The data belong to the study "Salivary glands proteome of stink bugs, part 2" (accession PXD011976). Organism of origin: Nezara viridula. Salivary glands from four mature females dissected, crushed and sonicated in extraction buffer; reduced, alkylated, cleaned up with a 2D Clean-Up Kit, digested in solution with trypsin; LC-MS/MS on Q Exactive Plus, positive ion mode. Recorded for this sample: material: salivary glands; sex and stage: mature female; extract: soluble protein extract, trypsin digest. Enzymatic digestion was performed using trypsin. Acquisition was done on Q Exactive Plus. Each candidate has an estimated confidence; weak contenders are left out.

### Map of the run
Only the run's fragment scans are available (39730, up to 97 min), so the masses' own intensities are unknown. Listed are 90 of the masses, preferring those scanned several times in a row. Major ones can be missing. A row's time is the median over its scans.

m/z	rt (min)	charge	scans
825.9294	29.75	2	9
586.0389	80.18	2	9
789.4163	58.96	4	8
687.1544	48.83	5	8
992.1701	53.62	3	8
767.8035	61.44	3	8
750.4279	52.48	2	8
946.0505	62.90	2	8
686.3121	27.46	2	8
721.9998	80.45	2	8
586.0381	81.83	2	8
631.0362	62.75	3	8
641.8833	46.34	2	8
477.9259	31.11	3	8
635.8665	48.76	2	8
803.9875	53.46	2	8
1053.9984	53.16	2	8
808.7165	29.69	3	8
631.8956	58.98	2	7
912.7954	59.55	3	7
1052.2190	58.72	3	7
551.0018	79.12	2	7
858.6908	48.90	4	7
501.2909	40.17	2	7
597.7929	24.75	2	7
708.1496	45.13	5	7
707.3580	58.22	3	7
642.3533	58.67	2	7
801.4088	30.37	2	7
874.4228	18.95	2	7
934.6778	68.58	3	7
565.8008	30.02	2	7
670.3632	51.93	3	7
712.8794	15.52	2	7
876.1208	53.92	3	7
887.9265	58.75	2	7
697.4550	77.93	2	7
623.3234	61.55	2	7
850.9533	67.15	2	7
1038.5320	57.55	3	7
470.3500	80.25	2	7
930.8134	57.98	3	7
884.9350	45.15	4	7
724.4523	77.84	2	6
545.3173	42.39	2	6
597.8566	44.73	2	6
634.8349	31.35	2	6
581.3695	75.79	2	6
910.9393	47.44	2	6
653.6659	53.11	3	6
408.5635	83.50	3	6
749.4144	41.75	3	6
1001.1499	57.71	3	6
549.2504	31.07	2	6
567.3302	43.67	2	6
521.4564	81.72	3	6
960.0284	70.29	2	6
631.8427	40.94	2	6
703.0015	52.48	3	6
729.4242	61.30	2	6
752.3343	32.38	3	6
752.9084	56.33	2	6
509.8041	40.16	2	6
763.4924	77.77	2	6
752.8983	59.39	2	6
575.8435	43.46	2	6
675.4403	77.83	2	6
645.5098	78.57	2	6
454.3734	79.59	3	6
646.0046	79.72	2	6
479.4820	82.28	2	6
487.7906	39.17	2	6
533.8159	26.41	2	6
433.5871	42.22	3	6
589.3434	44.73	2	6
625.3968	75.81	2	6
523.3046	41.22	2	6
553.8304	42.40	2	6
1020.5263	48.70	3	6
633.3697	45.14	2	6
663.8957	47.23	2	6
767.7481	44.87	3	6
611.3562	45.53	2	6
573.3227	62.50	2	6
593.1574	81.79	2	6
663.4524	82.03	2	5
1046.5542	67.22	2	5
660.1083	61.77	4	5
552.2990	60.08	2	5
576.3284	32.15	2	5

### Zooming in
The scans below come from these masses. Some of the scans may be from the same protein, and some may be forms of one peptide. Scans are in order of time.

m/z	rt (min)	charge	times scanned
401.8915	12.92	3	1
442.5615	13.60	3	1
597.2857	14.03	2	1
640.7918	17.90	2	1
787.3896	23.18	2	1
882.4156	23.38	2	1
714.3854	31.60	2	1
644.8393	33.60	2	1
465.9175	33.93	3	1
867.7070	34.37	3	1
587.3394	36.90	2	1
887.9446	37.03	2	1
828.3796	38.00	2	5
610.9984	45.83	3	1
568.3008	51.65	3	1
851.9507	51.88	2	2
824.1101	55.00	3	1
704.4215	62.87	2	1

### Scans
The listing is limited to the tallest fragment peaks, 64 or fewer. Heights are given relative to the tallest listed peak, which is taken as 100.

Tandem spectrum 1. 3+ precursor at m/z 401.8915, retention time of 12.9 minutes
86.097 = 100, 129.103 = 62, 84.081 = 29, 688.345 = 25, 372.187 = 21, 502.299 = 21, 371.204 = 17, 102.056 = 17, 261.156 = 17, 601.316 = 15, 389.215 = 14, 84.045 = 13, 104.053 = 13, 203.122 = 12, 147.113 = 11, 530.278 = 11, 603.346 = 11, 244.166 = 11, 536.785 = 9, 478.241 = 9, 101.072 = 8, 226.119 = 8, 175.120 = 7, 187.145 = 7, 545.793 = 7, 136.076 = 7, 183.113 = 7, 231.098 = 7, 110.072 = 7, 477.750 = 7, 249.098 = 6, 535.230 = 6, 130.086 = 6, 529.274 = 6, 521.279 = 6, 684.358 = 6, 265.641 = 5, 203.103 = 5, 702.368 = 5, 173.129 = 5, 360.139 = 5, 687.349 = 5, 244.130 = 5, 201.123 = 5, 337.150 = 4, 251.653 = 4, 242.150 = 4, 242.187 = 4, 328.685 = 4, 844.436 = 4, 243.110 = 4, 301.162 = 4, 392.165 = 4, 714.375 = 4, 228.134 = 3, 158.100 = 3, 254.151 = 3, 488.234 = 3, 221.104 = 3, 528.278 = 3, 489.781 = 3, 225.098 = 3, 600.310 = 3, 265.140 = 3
Best match: LKTEETLQNK
Conf.: 99%
What each peak is: 84.05 imm(E-H2O); 84.08 imm(K-NH3); 86.10 imm(L/I); 101.07 imm(Q); 102.06 imm(E); 129.10 y(1)-H2O; 130.09 y(1)-NH3; 147.11 y(1); 203.10 internal-TE-CO; 231.10 internal-TE; 242.15 internal-LQ; 242.19 b(2); 243.11 internal-QN; 244.13 y(2)-NH3; 251.65 y(4)++; 261.16 y(2); 301.16 b(5)++; 360.14 internal-TEE; 371.20 y(3)-H2O; 372.19 y(3)-NH3; 389.22 y(3); 488.23 internal-KTEE; 502.30 y(4); 529.27 b(9)++; 536.79 y(9)-H2O++; 545.79 y(9)++; 601.32 b(5); 603.35 y(5); 684.36 b(6)-H2O; 702.37 b(6); 714.38 y(6)-H2O

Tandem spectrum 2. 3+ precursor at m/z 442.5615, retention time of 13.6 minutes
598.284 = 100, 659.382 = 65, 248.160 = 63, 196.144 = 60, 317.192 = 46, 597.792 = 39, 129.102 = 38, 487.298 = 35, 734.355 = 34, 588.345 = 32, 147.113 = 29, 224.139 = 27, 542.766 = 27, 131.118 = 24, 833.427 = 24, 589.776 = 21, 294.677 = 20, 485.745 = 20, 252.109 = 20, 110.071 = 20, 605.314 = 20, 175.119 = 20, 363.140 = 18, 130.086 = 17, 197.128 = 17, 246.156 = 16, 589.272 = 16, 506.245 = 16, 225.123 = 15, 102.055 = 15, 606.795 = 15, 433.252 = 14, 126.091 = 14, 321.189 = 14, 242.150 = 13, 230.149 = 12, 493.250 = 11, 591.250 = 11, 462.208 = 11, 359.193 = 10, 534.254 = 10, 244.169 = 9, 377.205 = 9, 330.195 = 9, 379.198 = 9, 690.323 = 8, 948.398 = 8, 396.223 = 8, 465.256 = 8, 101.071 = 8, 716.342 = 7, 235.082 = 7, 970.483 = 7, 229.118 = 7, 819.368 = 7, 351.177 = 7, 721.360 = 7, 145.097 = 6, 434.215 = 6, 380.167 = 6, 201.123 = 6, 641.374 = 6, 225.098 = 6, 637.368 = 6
Best match: LQNHVEVEETK
Conf.: 99%
What each peak is: 101.07 imm(Q); 102.06 imm(E); 110.07 imm(H); 129.10 y(1)-H2O; 130.09 y(1)-NH3; 147.11 y(1); 201.12 internal-VE-CO; 224.14 b(2)-H2O; 225.12 b(2)-NH3; 229.12 internal-VE; 230.15 y(2)-H2O; 242.15 b(2); 248.16 y(2); 252.11 internal-NH; 351.18 internal-NHV; 359.19 y(3)-H2O; 377.21 y(3); 380.17 internal-QNH; 465.26 a(4); 485.75 y(8)++; 493.25 b(4); 506.25 y(4); 534.25 y(9)-NH3++; 542.77 y(9)++; 597.79 y(10)-H2O++; 598.28 y(10)-NH3++; 605.31 y(5); 606.80 y(10)++; 716.34 y(6)-H2O; 721.36 b(6); 734.36 y(6); 833.43 y(7); 970.48 y(8)

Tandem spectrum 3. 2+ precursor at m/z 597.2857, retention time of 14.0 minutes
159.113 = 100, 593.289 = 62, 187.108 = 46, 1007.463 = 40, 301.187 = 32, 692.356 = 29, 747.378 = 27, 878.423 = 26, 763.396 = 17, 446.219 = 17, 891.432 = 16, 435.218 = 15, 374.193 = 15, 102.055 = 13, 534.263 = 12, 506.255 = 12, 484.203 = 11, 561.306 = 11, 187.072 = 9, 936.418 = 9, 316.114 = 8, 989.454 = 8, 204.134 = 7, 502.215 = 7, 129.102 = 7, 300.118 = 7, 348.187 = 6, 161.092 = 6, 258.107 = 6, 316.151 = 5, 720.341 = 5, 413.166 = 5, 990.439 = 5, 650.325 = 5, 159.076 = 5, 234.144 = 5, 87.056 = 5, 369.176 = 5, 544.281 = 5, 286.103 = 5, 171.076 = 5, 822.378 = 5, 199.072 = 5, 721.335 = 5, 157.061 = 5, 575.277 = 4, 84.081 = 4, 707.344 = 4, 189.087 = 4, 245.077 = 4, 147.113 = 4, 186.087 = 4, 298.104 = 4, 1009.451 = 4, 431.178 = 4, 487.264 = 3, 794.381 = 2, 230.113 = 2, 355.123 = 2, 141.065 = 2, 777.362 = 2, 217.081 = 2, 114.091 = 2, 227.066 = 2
Best match: SVEDAVSASNSK
Conf.: 99%
What each peak is: 84.08 imm(K-NH3); 87.06 imm(N); 102.06 imm(E); 129.10 y(1)-H2O; 141.07 internal-SA-H2O; 147.11 y(1); 159.08 internal-SA; 159.11 a(2); 187.07 internal-DA; 187.11 b(2); 217.08 internal-ED-CO; 227.07 internal-ED-H2O; 234.14 y(2); 245.08 internal-ED; 298.10 internal-EDA-H2O; 316.11 internal-EDA; 316.15 b(3); 348.19 y(3); 413.17 b(4)-H2O; 431.18 b(4); 435.22 y(4); 484.20 b(5)-H2O; 502.22 b(5); 506.26 y(5); 575.28 y(6)-H2O; 593.29 y(6); 692.36 y(7); 763.40 y(8); 878.42 y(9); 989.45 y(10)-H2O; 990.44 y(10)-NH3; 1007.46 y(10)

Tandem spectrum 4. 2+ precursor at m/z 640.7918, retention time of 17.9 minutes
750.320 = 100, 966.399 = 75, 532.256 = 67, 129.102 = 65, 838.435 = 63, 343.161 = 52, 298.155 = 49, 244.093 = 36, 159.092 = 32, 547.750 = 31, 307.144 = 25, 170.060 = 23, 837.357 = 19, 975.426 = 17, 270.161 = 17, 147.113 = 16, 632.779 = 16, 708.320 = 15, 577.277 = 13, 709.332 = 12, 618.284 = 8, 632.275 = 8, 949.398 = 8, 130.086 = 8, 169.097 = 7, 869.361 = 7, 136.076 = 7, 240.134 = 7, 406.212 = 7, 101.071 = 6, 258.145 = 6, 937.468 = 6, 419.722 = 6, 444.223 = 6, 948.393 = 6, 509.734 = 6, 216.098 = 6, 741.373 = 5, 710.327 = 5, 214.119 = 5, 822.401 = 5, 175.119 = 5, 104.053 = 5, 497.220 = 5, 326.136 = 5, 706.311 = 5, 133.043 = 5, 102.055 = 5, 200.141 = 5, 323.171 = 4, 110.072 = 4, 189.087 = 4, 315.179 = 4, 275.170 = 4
Best match: WKEEMGNMQK
Conf.: 99%
What each peak is: 101.07 imm(Q); 102.06 imm(E); 104.05 imm(M); 129.10 y(1)-H2O; 130.09 y(1)-NH3; 147.11 y(1); 159.09 imm(W); 258.15 y(2)-NH3; 275.17 y(2); 298.16 b(2)-NH3; 315.18 b(2); 406.21 y(3); 444.22 b(3); 547.75 y(9)++; 577.28 y(5); 632.28 p-NH3++; 708.32 y(6); 837.36 y(7); 948.39 y(8)-H2O; 966.40 y(8)

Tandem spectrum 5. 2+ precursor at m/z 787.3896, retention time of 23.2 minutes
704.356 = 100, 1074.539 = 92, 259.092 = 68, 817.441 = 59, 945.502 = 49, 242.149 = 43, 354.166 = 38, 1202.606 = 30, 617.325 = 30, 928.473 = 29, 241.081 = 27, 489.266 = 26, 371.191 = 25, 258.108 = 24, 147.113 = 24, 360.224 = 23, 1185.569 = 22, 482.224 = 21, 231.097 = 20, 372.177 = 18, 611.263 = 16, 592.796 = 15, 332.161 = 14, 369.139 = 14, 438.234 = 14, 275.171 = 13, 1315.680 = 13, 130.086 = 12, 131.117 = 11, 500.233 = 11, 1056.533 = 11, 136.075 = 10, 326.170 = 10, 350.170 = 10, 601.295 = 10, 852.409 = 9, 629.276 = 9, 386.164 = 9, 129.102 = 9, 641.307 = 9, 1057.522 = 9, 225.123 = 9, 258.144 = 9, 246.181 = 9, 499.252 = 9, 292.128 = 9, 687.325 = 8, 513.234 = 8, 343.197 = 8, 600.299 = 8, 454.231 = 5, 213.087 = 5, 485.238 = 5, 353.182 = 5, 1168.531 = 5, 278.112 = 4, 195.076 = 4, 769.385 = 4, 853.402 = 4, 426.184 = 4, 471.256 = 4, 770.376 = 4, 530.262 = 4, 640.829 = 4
Best match: EELQEQLSQENVK
Conf.: 99%
What each peak is: 129.10 y(1)-H2O; 130.09 y(1)-NH3; 147.11 y(1); 231.10 a(2); 241.08 b(2)-H2O; 242.15 internal-LQ; 246.18 y(2); 258.11 internal-QE; 259.09 b(2); 343.20 y(3)-NH3; 353.18 internal-ELQ-H2O; 354.17 b(3)-H2O; 360.22 y(3); 371.19 internal-ELQ; 372.18 b(3); 386.16 internal-QEQ; 471.26 y(4)-H2O; 482.22 b(4)-H2O; 489.27 y(4); 499.25 internal-LQEQ; 500.23 b(4); 592.80 y(10)-H2O++; 600.30 y(5)-NH3; 611.26 b(5)-H2O; 617.33 y(5); 629.28 b(5); 687.33 y(6)-NH3; 704.36 y(6); 817.44 y(7); 852.41 b(7)-H2O; 853.40 b(7)-NH3; 928.47 y(8)-NH3; 945.50 y(8); 1056.53 y(9)-H2O; 1057.52 y(9)-NH3; 1074.54 y(9); 1185.57 y(10)-NH3; 1202.61 y(10); 1315.68 y(11)

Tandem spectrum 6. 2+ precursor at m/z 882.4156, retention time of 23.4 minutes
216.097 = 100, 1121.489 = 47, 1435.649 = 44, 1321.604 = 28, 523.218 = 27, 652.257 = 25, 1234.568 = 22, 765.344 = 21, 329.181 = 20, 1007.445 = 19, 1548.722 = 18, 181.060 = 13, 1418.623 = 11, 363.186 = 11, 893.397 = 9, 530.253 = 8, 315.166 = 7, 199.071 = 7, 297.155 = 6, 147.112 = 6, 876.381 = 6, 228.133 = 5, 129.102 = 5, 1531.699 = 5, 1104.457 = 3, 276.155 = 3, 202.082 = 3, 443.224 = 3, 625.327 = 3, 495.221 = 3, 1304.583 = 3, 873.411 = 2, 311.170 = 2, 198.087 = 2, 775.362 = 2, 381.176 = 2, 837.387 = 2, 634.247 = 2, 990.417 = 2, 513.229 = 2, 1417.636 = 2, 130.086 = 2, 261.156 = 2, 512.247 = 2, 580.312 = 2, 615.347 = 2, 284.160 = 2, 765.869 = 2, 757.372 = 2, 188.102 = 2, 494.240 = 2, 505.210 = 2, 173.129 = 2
Best match: SQINSLNNQLEC[Carbamidomethyl]SEK
Conf.: 99%
What each peak is: 129.10 y(1)-H2O; 130.09 y(1)-NH3; 147.11 y(1); 188.10 a(2); 198.09 b(2)-H2O; 199.07 b(2)-NH3; 202.08 internal-NS; 216.10 b(2); 228.13 internal-IN; 276.16 y(2); 297.16 internal-INS-H2O; 311.17 b(3)-H2O; 315.17 internal-INS; 329.18 b(3); 363.19 y(3); 443.22 b(4); 495.22 y(8)-H2O++; 505.21 y(4)-H2O; 512.25 b(5)-H2O; 513.23 b(5)-NH3; 523.22 y(4); 530.25 b(5); 625.33 b(6)-H2O; 634.25 y(5)-H2O; 652.26 y(5); 765.34 y(6); 765.87 y(13)-H2O++; 873.41 p-H2O++; 876.38 y(7)-NH3; 893.40 y(7); 990.42 y(8)-NH3; 1007.45 y(8); 1104.46 y(9)-NH3; 1121.49 y(9); 1234.57 y(10); 1304.58 y(11)-NH3; 1321.60 y(11); 1417.64 y(12)-H2O; 1418.62 y(12)-NH3; 1435.65 y(12); 1531.70 y(13)-NH3; 1548.72 y(13)

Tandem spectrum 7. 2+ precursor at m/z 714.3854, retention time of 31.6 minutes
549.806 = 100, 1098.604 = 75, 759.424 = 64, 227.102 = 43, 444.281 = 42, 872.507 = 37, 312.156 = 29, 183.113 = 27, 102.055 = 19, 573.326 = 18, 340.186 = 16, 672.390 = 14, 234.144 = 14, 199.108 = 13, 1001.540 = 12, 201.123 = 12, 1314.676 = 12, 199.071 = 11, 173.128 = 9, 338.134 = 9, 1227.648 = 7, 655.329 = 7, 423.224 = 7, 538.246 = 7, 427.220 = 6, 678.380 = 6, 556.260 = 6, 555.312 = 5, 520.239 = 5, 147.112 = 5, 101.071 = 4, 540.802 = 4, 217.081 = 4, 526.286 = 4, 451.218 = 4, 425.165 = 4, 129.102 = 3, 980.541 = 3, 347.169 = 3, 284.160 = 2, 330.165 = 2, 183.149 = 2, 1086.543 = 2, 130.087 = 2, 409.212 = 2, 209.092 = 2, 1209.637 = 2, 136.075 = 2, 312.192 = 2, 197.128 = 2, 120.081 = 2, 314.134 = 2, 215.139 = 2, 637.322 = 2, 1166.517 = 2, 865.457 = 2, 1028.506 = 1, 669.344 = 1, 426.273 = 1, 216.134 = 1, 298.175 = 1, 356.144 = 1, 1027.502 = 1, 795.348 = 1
Best match: ISEPEISVEPISK
Conf.: 99%
What each peak is: 102.06 imm(E); 129.10 y(1)-H2O; 130.09 y(1)-NH3; 147.11 y(1); 173.13 a(2); 183.11 b(2)-H2O; 199.07 internal-SE-H2O; 199.11 internal-EP-CO; 201.12 b(2); 209.09 internal-EP-H2O; 216.13 y(2)-H2O; 217.08 internal-SE; 227.10 internal-EP; 234.14 y(2); 298.18 internal-PIS; 312.16 b(3)-H2O; 314.13 internal-SEP; 330.17 b(3); 338.13 internal-EPE-H2O; 340.19 internal-PEI; 356.14 internal-EPE; 409.21 b(4)-H2O; 426.27 y(4)-H2O; 427.22 b(4); 444.28 y(4); 526.29 internal-PEISV; 538.25 b(5)-H2O; 540.80 y(10)-H2O++; 549.81 y(10)++; 555.31 y(5)-H2O; 556.26 b(5); 573.33 y(5); 655.33 internal-PEISVE; 669.34 b(6); 672.39 y(6); 759.42 y(7); 872.51 y(8); 1098.60 y(10); 1209.64 y(11)-H2O; 1227.65 y(11); 1314.68 y(12)

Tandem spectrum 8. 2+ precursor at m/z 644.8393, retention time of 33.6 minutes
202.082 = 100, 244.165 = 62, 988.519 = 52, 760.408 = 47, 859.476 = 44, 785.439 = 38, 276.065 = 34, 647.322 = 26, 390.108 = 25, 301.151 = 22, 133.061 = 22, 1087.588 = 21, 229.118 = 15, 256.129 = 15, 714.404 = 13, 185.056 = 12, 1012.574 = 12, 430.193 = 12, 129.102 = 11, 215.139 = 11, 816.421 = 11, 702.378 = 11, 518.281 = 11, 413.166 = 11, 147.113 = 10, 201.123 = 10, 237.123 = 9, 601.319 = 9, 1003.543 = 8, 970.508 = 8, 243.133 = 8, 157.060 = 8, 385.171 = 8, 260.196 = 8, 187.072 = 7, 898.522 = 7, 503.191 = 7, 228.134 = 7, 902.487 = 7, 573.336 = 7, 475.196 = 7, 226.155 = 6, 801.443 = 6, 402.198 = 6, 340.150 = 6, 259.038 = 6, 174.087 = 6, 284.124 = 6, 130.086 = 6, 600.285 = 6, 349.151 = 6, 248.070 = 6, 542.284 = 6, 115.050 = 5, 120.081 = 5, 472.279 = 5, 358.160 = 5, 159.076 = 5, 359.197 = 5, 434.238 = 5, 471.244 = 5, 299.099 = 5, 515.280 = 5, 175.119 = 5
Best match: SNVEVLEEELK
Conf.: 90%
What each peak is: 129.10 y(1)-H2O; 130.09 y(1)-NH3; 147.11 y(1); 174.09 a(2); 185.06 b(2)-NH3; 201.12 internal-VE-CO; 202.08 b(2); 215.14 internal-LE-CO; 229.12 internal-VE; 243.13 internal-LE; 260.20 y(2); 284.12 b(3)-NH3; 301.15 b(3); 402.20 a(4); 413.17 b(4)-NH3; 430.19 b(4); 471.24 internal-EVLE; 518.28 y(4); 601.32 y(10)++; 647.32 y(5); 760.41 y(6); 859.48 y(7); 970.51 y(8)-H2O; 988.52 y(8); 1087.59 y(9)

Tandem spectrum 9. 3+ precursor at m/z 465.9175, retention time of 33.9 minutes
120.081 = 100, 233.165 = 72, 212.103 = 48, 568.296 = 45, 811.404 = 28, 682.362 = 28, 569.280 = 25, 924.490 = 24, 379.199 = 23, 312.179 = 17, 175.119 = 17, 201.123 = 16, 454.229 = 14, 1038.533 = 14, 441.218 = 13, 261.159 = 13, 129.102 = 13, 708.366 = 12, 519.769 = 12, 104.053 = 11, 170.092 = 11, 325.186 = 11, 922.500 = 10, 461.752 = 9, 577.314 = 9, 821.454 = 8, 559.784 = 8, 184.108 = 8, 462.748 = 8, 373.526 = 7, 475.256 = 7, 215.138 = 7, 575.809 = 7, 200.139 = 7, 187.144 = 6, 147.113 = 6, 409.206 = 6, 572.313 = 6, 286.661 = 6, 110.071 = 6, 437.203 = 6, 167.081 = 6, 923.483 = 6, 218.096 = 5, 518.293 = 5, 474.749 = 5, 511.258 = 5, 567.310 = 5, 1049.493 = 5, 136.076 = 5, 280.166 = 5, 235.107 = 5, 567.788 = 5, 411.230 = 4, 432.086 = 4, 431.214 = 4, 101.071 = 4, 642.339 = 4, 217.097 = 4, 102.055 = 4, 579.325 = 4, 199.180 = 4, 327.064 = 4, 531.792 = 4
Best match: LFPNLEIQEHR
Conf.: 99%
What each peak is: 101.07 imm(Q); 102.06 imm(E); 110.07 imm(H); 120.08 imm(F); 175.12 y(1); 184.11 internal-PN-CO; 212.10 internal-PN; 233.17 a(2); 261.16 b(2); 312.18 y(2); 325.19 internal-PNL; 379.20 y(9)+++; 441.22 y(3); 454.23 internal-PNLE; 462.75 y(7)++; 511.26 y(8)-NH3++; 519.77 y(8)++; 559.78 y(9)-NH3++; 567.31 internal-PNLEI; 568.30 y(9)++; 569.28 y(4); 682.36 y(5); 811.40 y(6); 924.49 y(7); 1038.53 y(8)

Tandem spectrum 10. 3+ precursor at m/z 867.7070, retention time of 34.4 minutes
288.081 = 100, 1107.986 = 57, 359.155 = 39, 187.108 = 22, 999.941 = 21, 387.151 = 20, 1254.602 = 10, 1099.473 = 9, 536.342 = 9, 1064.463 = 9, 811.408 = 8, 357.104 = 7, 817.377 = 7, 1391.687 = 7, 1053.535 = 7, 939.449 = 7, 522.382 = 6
Best match: N[Deamidated]GDVSESYDNQHDSLQC[Carbamidomethyl]DYLLK
Conf.: 90%
What each peak is: 187.11 internal-VS; 288.08 b(3); 359.16 a(4); 387.15 b(4); 536.34 y(4); 811.41 y(6); 817.38 y(13)++; 939.45 y(7); 999.94 y(16)++; 1064.46 y(17)++; 1099.47 y(18)-NH3++; 1107.99 y(18)++; 1254.60 y(10); 1391.69 y(11)

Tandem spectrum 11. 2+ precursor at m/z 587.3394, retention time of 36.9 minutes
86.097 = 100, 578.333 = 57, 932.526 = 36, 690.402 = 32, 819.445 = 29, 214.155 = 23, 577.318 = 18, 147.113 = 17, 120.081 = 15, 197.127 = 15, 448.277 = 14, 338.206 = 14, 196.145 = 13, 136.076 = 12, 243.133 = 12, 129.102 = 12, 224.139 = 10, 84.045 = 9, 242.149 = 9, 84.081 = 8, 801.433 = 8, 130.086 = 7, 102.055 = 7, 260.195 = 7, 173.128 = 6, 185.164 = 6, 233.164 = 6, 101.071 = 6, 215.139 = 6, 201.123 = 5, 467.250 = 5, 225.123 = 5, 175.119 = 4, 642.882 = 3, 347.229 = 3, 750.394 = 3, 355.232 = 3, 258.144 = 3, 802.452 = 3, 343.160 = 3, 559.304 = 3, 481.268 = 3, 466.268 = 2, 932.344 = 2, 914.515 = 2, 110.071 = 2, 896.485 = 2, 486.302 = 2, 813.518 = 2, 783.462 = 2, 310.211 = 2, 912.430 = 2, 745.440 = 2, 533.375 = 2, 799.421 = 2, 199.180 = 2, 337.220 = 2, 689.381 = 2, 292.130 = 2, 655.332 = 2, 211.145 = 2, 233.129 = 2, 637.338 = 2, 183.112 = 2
Best match: QLLELETSLK
Conf.: 99%
What each peak is: 84.05 imm(E-H2O); 84.08 imm(K-NH3); 86.10 imm(L/I); 101.07 a(1); 102.06 imm(E); 129.10 y(1)-H2O; 130.09 y(1)-NH3; 147.11 y(1); 173.13 internal-SL-CO; 183.11 internal-SL-H2O; 201.12 internal-SL; 214.16 a(2); 215.14 internal-LE-CO; 224.14 b(2)-H2O; 225.12 b(2)-NH3; 242.15 b(2); 243.13 internal-LE; 260.20 y(2); 337.22 b(3)-H2O; 338.21 b(3)-NH3; 347.23 y(3); 355.23 b(3); 448.28 y(4); 466.27 b(4)-H2O; 467.25 b(4)-NH3; 559.30 y(5)-H2O; 577.32 y(5); 578.33 p-H2O++; 690.40 y(6); 801.43 y(7)-H2O; 819.45 y(7); 914.52 y(8)-H2O; 932.53 y(8)

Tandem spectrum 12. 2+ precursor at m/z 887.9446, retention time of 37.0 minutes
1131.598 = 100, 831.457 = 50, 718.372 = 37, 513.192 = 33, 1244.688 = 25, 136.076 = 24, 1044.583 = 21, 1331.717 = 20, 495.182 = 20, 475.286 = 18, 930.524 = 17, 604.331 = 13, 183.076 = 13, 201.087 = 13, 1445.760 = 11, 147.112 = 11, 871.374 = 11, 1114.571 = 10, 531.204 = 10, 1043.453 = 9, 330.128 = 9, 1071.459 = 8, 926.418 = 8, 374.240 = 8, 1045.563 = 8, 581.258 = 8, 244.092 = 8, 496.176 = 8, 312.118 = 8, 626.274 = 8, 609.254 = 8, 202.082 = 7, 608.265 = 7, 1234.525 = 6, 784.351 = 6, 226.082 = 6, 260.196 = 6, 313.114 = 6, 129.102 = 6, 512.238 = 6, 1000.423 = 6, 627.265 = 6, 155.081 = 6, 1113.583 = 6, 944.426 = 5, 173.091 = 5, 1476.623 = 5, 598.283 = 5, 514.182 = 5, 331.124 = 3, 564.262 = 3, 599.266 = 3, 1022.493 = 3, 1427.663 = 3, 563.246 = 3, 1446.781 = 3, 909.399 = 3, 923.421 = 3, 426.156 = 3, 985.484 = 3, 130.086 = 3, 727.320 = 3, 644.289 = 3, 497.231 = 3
Best match: EAENSISNVLNETNLK
Conf.: 99%
What each peak is: 129.10 y(1)-H2O; 130.09 y(1)-NH3; 147.11 y(1); 173.09 a(2); 183.08 b(2)-H2O; 201.09 b(2); 202.08 internal-NS; 226.08 internal-EN-H2O; 244.09 internal-EN; 260.20 y(2); 312.12 b(3)-H2O; 313.11 internal-ENS-H2O; 330.13 b(3); 331.12 internal-ENS; 374.24 y(3); 426.16 b(4)-H2O; 475.29 y(4); 513.19 b(5)-H2O; 514.18 b(5)-NH3; 531.20 b(5); 604.33 y(5); 626.27 b(6)-H2O; 627.27 b(6)-NH3; 644.29 b(6); 718.37 y(6); 831.46 y(7); 926.42 b(9)-H2O; 930.52 y(8); 944.43 b(9); 1113.58 y(10)-H2O; 1114.57 y(10)-NH3; 1131.60 y(10); 1244.69 y(11); 1331.72 y(12); 1445.76 y(13)

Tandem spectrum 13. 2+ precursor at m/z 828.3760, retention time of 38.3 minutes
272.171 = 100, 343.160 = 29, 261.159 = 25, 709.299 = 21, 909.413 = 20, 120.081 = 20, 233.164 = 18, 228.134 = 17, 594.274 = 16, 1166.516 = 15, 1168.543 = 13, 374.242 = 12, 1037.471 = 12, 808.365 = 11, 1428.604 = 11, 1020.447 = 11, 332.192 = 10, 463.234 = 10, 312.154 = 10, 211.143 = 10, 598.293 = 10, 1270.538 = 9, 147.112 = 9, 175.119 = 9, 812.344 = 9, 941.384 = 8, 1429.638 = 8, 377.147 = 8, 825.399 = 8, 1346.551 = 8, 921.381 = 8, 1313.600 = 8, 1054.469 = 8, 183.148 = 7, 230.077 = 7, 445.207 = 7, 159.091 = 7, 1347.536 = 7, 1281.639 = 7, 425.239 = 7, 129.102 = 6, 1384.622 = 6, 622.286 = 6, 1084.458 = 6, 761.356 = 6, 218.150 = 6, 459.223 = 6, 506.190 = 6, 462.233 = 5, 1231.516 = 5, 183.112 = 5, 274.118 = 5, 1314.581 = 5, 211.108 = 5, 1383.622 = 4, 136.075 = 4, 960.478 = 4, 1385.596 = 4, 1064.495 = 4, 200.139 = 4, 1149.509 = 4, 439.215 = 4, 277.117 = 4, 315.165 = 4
Best match: INDFEQTVDMMNAK
Conf.: 99%
What each peak is: 120.08 imm(F); 129.10 y(1)-H2O; 147.11 y(1); 200.14 a(2); 211.11 b(2)-NH3; 218.15 y(2); 228.13 b(2); 315.17 a(3); 332.19 y(3); 343.16 b(3); 377.15 internal-NDF; 463.23 y(4); 506.19 internal-NDFE; 594.27 y(5); 709.30 y(6); 808.37 y(7); 909.41 y(8); 1020.45 y(9)-NH3; 1037.47 y(9); 1166.52 y(10); 1428.60 y(12)
Likely also present: LPVDFYC[Carbamidomethyl]YPNDPR, 2+, precursor 828.38. Ions: 175.12 y(1); 211.14 b(2); 272.17 y(2); 425.24 b(4); 598.29 y(5); 761.36 y(6); 921.38 y(7); 1231.52 y(9); 1346.55 y(10)

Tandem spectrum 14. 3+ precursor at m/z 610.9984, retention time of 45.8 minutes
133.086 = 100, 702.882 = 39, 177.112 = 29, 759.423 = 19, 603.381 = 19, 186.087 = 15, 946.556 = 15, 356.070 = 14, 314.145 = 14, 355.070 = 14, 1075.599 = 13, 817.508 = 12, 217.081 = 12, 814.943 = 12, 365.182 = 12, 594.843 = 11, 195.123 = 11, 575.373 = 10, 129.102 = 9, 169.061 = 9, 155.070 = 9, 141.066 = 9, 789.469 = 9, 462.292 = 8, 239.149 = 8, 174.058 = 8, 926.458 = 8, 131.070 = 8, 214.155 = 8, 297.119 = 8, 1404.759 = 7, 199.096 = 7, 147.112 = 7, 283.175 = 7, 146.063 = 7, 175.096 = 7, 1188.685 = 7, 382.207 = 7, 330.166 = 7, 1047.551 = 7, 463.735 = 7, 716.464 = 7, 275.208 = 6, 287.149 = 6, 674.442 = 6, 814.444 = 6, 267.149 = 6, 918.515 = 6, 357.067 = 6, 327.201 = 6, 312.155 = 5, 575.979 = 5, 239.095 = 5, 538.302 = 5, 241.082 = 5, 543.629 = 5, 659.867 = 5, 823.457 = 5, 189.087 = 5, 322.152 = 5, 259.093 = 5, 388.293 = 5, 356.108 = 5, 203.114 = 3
Best match: ANQISELEETISQLKK
Conf.: 99%
What each peak is: 129.10 y(1)-H2O; 147.11 y(1); 169.06 b(2)-NH3; 186.09 b(2); 275.21 y(2); 297.12 b(3)-NH3; 312.16 internal-ISE-H2O; 314.15 b(3); 330.17 internal-ISE; 388.29 y(3); 538.30 y(9)++; 594.84 y(10)++; 603.38 y(5); 702.88 y(12)++; 716.46 y(6); 759.42 y(13)++; 814.44 y(14)-H2O++; 814.94 y(14)-NH3++; 817.51 y(7); 823.46 y(14)++; 946.56 y(8); 1075.60 y(9); 1188.69 y(10); 1404.76 y(12)

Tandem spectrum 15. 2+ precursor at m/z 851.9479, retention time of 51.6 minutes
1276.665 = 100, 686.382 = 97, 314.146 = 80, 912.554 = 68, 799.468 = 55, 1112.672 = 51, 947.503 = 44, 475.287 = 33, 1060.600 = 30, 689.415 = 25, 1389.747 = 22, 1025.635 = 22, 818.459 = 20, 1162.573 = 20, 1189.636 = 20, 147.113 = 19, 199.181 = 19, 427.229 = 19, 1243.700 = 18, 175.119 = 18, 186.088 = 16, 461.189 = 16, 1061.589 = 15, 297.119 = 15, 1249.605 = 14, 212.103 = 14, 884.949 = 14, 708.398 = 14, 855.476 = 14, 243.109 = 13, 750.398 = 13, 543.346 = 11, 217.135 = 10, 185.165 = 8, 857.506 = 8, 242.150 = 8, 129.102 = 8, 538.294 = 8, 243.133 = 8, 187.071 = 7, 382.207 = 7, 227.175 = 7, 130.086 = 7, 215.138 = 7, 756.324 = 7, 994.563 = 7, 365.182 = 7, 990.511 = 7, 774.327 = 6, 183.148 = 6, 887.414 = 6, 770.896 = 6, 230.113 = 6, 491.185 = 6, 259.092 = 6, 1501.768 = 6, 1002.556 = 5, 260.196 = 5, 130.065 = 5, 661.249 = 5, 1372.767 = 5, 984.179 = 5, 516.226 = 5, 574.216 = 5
Compared with scan 14, the neutral mass is about 128.09 Da lighter. Shared peaks include scan 14's b(2), b(3) and y(1). Moved by the same mass: that scan's y(3) to 260.20 (y(2) here), y(5) to 475.29 (y(4) here), y(7) to 689.42 (y(6) here), y(8) to 818.46 (y(7) here), y(9) to 947.50 (y(8) here).
Best match: ANQISELEETISQLK
Conf.: 99%
What each peak is: 129.10 y(1)-H2O; 130.09 y(1)-NH3; 147.11 y(1); 186.09 b(2); 215.14 internal-TI; 242.15 internal-QI; 243.11 internal-NQ; 243.13 internal-EL; 259.09 internal-EE; 260.20 y(2); 297.12 b(3)-NH3; 314.15 b(3); 427.23 b(4); 475.29 y(4); 686.38 y(12)-H2O++; 689.42 y(6); 750.40 y(13)-H2O++; 818.46 y(7); 947.50 y(8); 1060.60 y(9); 1189.64 y(10); 1276.67 y(11); 1389.75 y(12)

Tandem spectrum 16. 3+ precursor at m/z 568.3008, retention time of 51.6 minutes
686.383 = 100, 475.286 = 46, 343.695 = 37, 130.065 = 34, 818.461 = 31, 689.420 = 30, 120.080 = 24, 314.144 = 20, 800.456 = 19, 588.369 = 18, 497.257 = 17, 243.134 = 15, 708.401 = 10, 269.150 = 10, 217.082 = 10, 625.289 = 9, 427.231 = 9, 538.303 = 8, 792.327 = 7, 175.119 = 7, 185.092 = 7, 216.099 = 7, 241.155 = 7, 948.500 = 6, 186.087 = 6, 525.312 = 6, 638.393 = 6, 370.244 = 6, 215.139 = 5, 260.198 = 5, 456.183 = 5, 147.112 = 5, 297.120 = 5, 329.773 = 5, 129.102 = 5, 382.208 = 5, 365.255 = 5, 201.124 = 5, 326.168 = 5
The same neutral mass as scan 15, at another charge and at about the same time. Recurring here: scan 15's b(2), b(3), b(4), y(1), y(2), y(4), y(6) and y(7).
Best match: ANQISELEETISQLK
Conf.: 99%
What each peak is: 129.10 y(1)-H2O; 147.11 y(1); 186.09 b(2); 201.12 internal-IS; 215.14 internal-TI; 216.10 internal-SQ; 217.08 internal-SE; 243.13 internal-EL; 260.20 y(2); 297.12 b(3)-NH3; 314.14 b(3); 370.24 y(3)-H2O; 427.23 b(4); 475.29 y(4); 588.37 y(5); 625.29 b(6)-H2O; 686.38 y(12)-H2O++; 689.42 y(6); 800.46 y(7)-H2O; 818.46 y(7)

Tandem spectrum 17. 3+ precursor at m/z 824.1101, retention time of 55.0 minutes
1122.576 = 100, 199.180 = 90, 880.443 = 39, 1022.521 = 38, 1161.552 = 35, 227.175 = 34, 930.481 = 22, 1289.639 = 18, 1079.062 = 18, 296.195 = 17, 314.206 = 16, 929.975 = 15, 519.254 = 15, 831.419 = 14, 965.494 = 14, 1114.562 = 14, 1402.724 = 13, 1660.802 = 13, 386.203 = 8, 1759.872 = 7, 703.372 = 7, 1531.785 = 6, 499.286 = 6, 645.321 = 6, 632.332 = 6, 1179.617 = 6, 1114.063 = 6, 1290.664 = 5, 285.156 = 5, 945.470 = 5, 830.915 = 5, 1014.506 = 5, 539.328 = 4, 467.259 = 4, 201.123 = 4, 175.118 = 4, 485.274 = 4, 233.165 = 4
Best match: IISLNAVVEELKSENQALNTER
Conf.: 99%
What each peak is: 175.12 y(1); 199.18 a(2); 201.12 internal-IS; 227.18 b(2); 285.16 internal-NAV; 296.20 b(3)-H2O; 314.21 b(3); 386.20 internal-SLNA; 519.25 y(4); 632.33 y(5); 645.32 y(11)++; 703.37 y(6); 830.92 y(14)++; 831.42 y(7); 880.44 y(15)++; 929.98 y(16)++; 930.48 y(16)++ 13C; 945.47 y(8); 965.49 y(17)++; 1022.52 y(18)++; 1079.06 y(19)++; 1114.06 y(20)-NH3++; 1114.56 y(20)-NH3++ 13C; 1122.58 y(20)++; 1161.55 y(10); 1289.64 y(11); 1402.72 y(12); 1531.79 y(13); 1660.80 y(14); 1759.87 y(15)

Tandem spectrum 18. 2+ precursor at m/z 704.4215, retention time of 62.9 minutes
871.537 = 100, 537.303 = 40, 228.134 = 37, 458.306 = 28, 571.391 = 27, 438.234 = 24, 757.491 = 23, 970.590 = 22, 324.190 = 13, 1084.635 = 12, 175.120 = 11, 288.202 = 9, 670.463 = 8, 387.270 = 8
Best match: [Gln->pyro-Glu]-QVINVNSVLAVIR
Conf.: 99%
What each peak is: 175.12 y(1); 228.13 internal-IN; 288.20 y(2); 324.19 b(3); 387.27 y(3); 438.23 b(4); 458.31 y(4); 537.30 b(5); 571.39 y(5); 670.46 y(6); 757.49 y(7); 871.54 y(8); 970.59 y(9); 1084.64 y(10)

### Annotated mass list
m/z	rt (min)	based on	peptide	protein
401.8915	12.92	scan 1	LKTEETLQNK	Kinectin (A0A9P0ED43)
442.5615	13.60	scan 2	LQNHVEVEETK	Kinectin (A0A9P0ED43)
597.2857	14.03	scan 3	SVEDAVSASNSK	Kinectin (A0A9P0ED43)
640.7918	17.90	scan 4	WKEEMGNMQK	Kinectin (A0A9P0ED43)
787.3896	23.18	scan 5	EELQEQLSQENVK	Kinectin (A0A9P0ED43)
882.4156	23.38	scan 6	SQINSLNNQLEC[Carbamidomethyl]SEK	Kinectin (A0A9P0ED43)
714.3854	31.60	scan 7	ISEPEISVEPISK	Kinectin (A0A9P0ED43)
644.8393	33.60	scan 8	SNVEVLEEELK	Kinectin (A0A9P0ED43)
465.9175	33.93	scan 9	LFPNLEIQEHR	Kinectin (A0A9P0ED43)
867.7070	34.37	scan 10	N[Deamidated]GDVSESYDNQHDSLQC[Carbamidomethyl]DYLLK	Kinectin (A0A9P0ED43)
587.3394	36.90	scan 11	QLLELETSLK	Kinectin (A0A9P0ED43)
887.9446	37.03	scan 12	EAENSISNVLNETNLK	Kinectin (A0A9P0ED43)
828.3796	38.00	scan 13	INDFEQTVDMMNAK	Kinectin (A0A9P0ED43)
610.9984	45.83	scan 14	ANQISELEETISQLKK	Kinectin (A0A9P0ED43)
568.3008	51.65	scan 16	ANQISELEETISQLK	Kinectin (A0A9P0ED43)
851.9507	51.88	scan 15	ANQISELEETISQLK	Kinectin (A0A9P0ED43)
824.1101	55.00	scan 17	IISLNAVVEELKSENQALNTER	Kinectin (A0A9P0ED43)
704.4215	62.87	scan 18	[Gln->pyro-Glu]-QVINVNSVLAVIR	Kinectin (A0A9P0ED43)

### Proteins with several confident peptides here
- Scans 1, 2, 3, 4, 5, 6, 7, 8, 9, 10, 11, 12, 13, 14, 15, 16, 17 and 18: 17 peptides of Kinectin (NEZAVI_LOCUS4771, A0A9P0ED43). These scans cover residues 131-146, 161-173, 209-221, 268-277, 340-352, 373-387, 394-404, 413-426, 441-462, 499-520, 573-588, 636-645, 675-685, 694-705 and 739-759 of its 772 residues.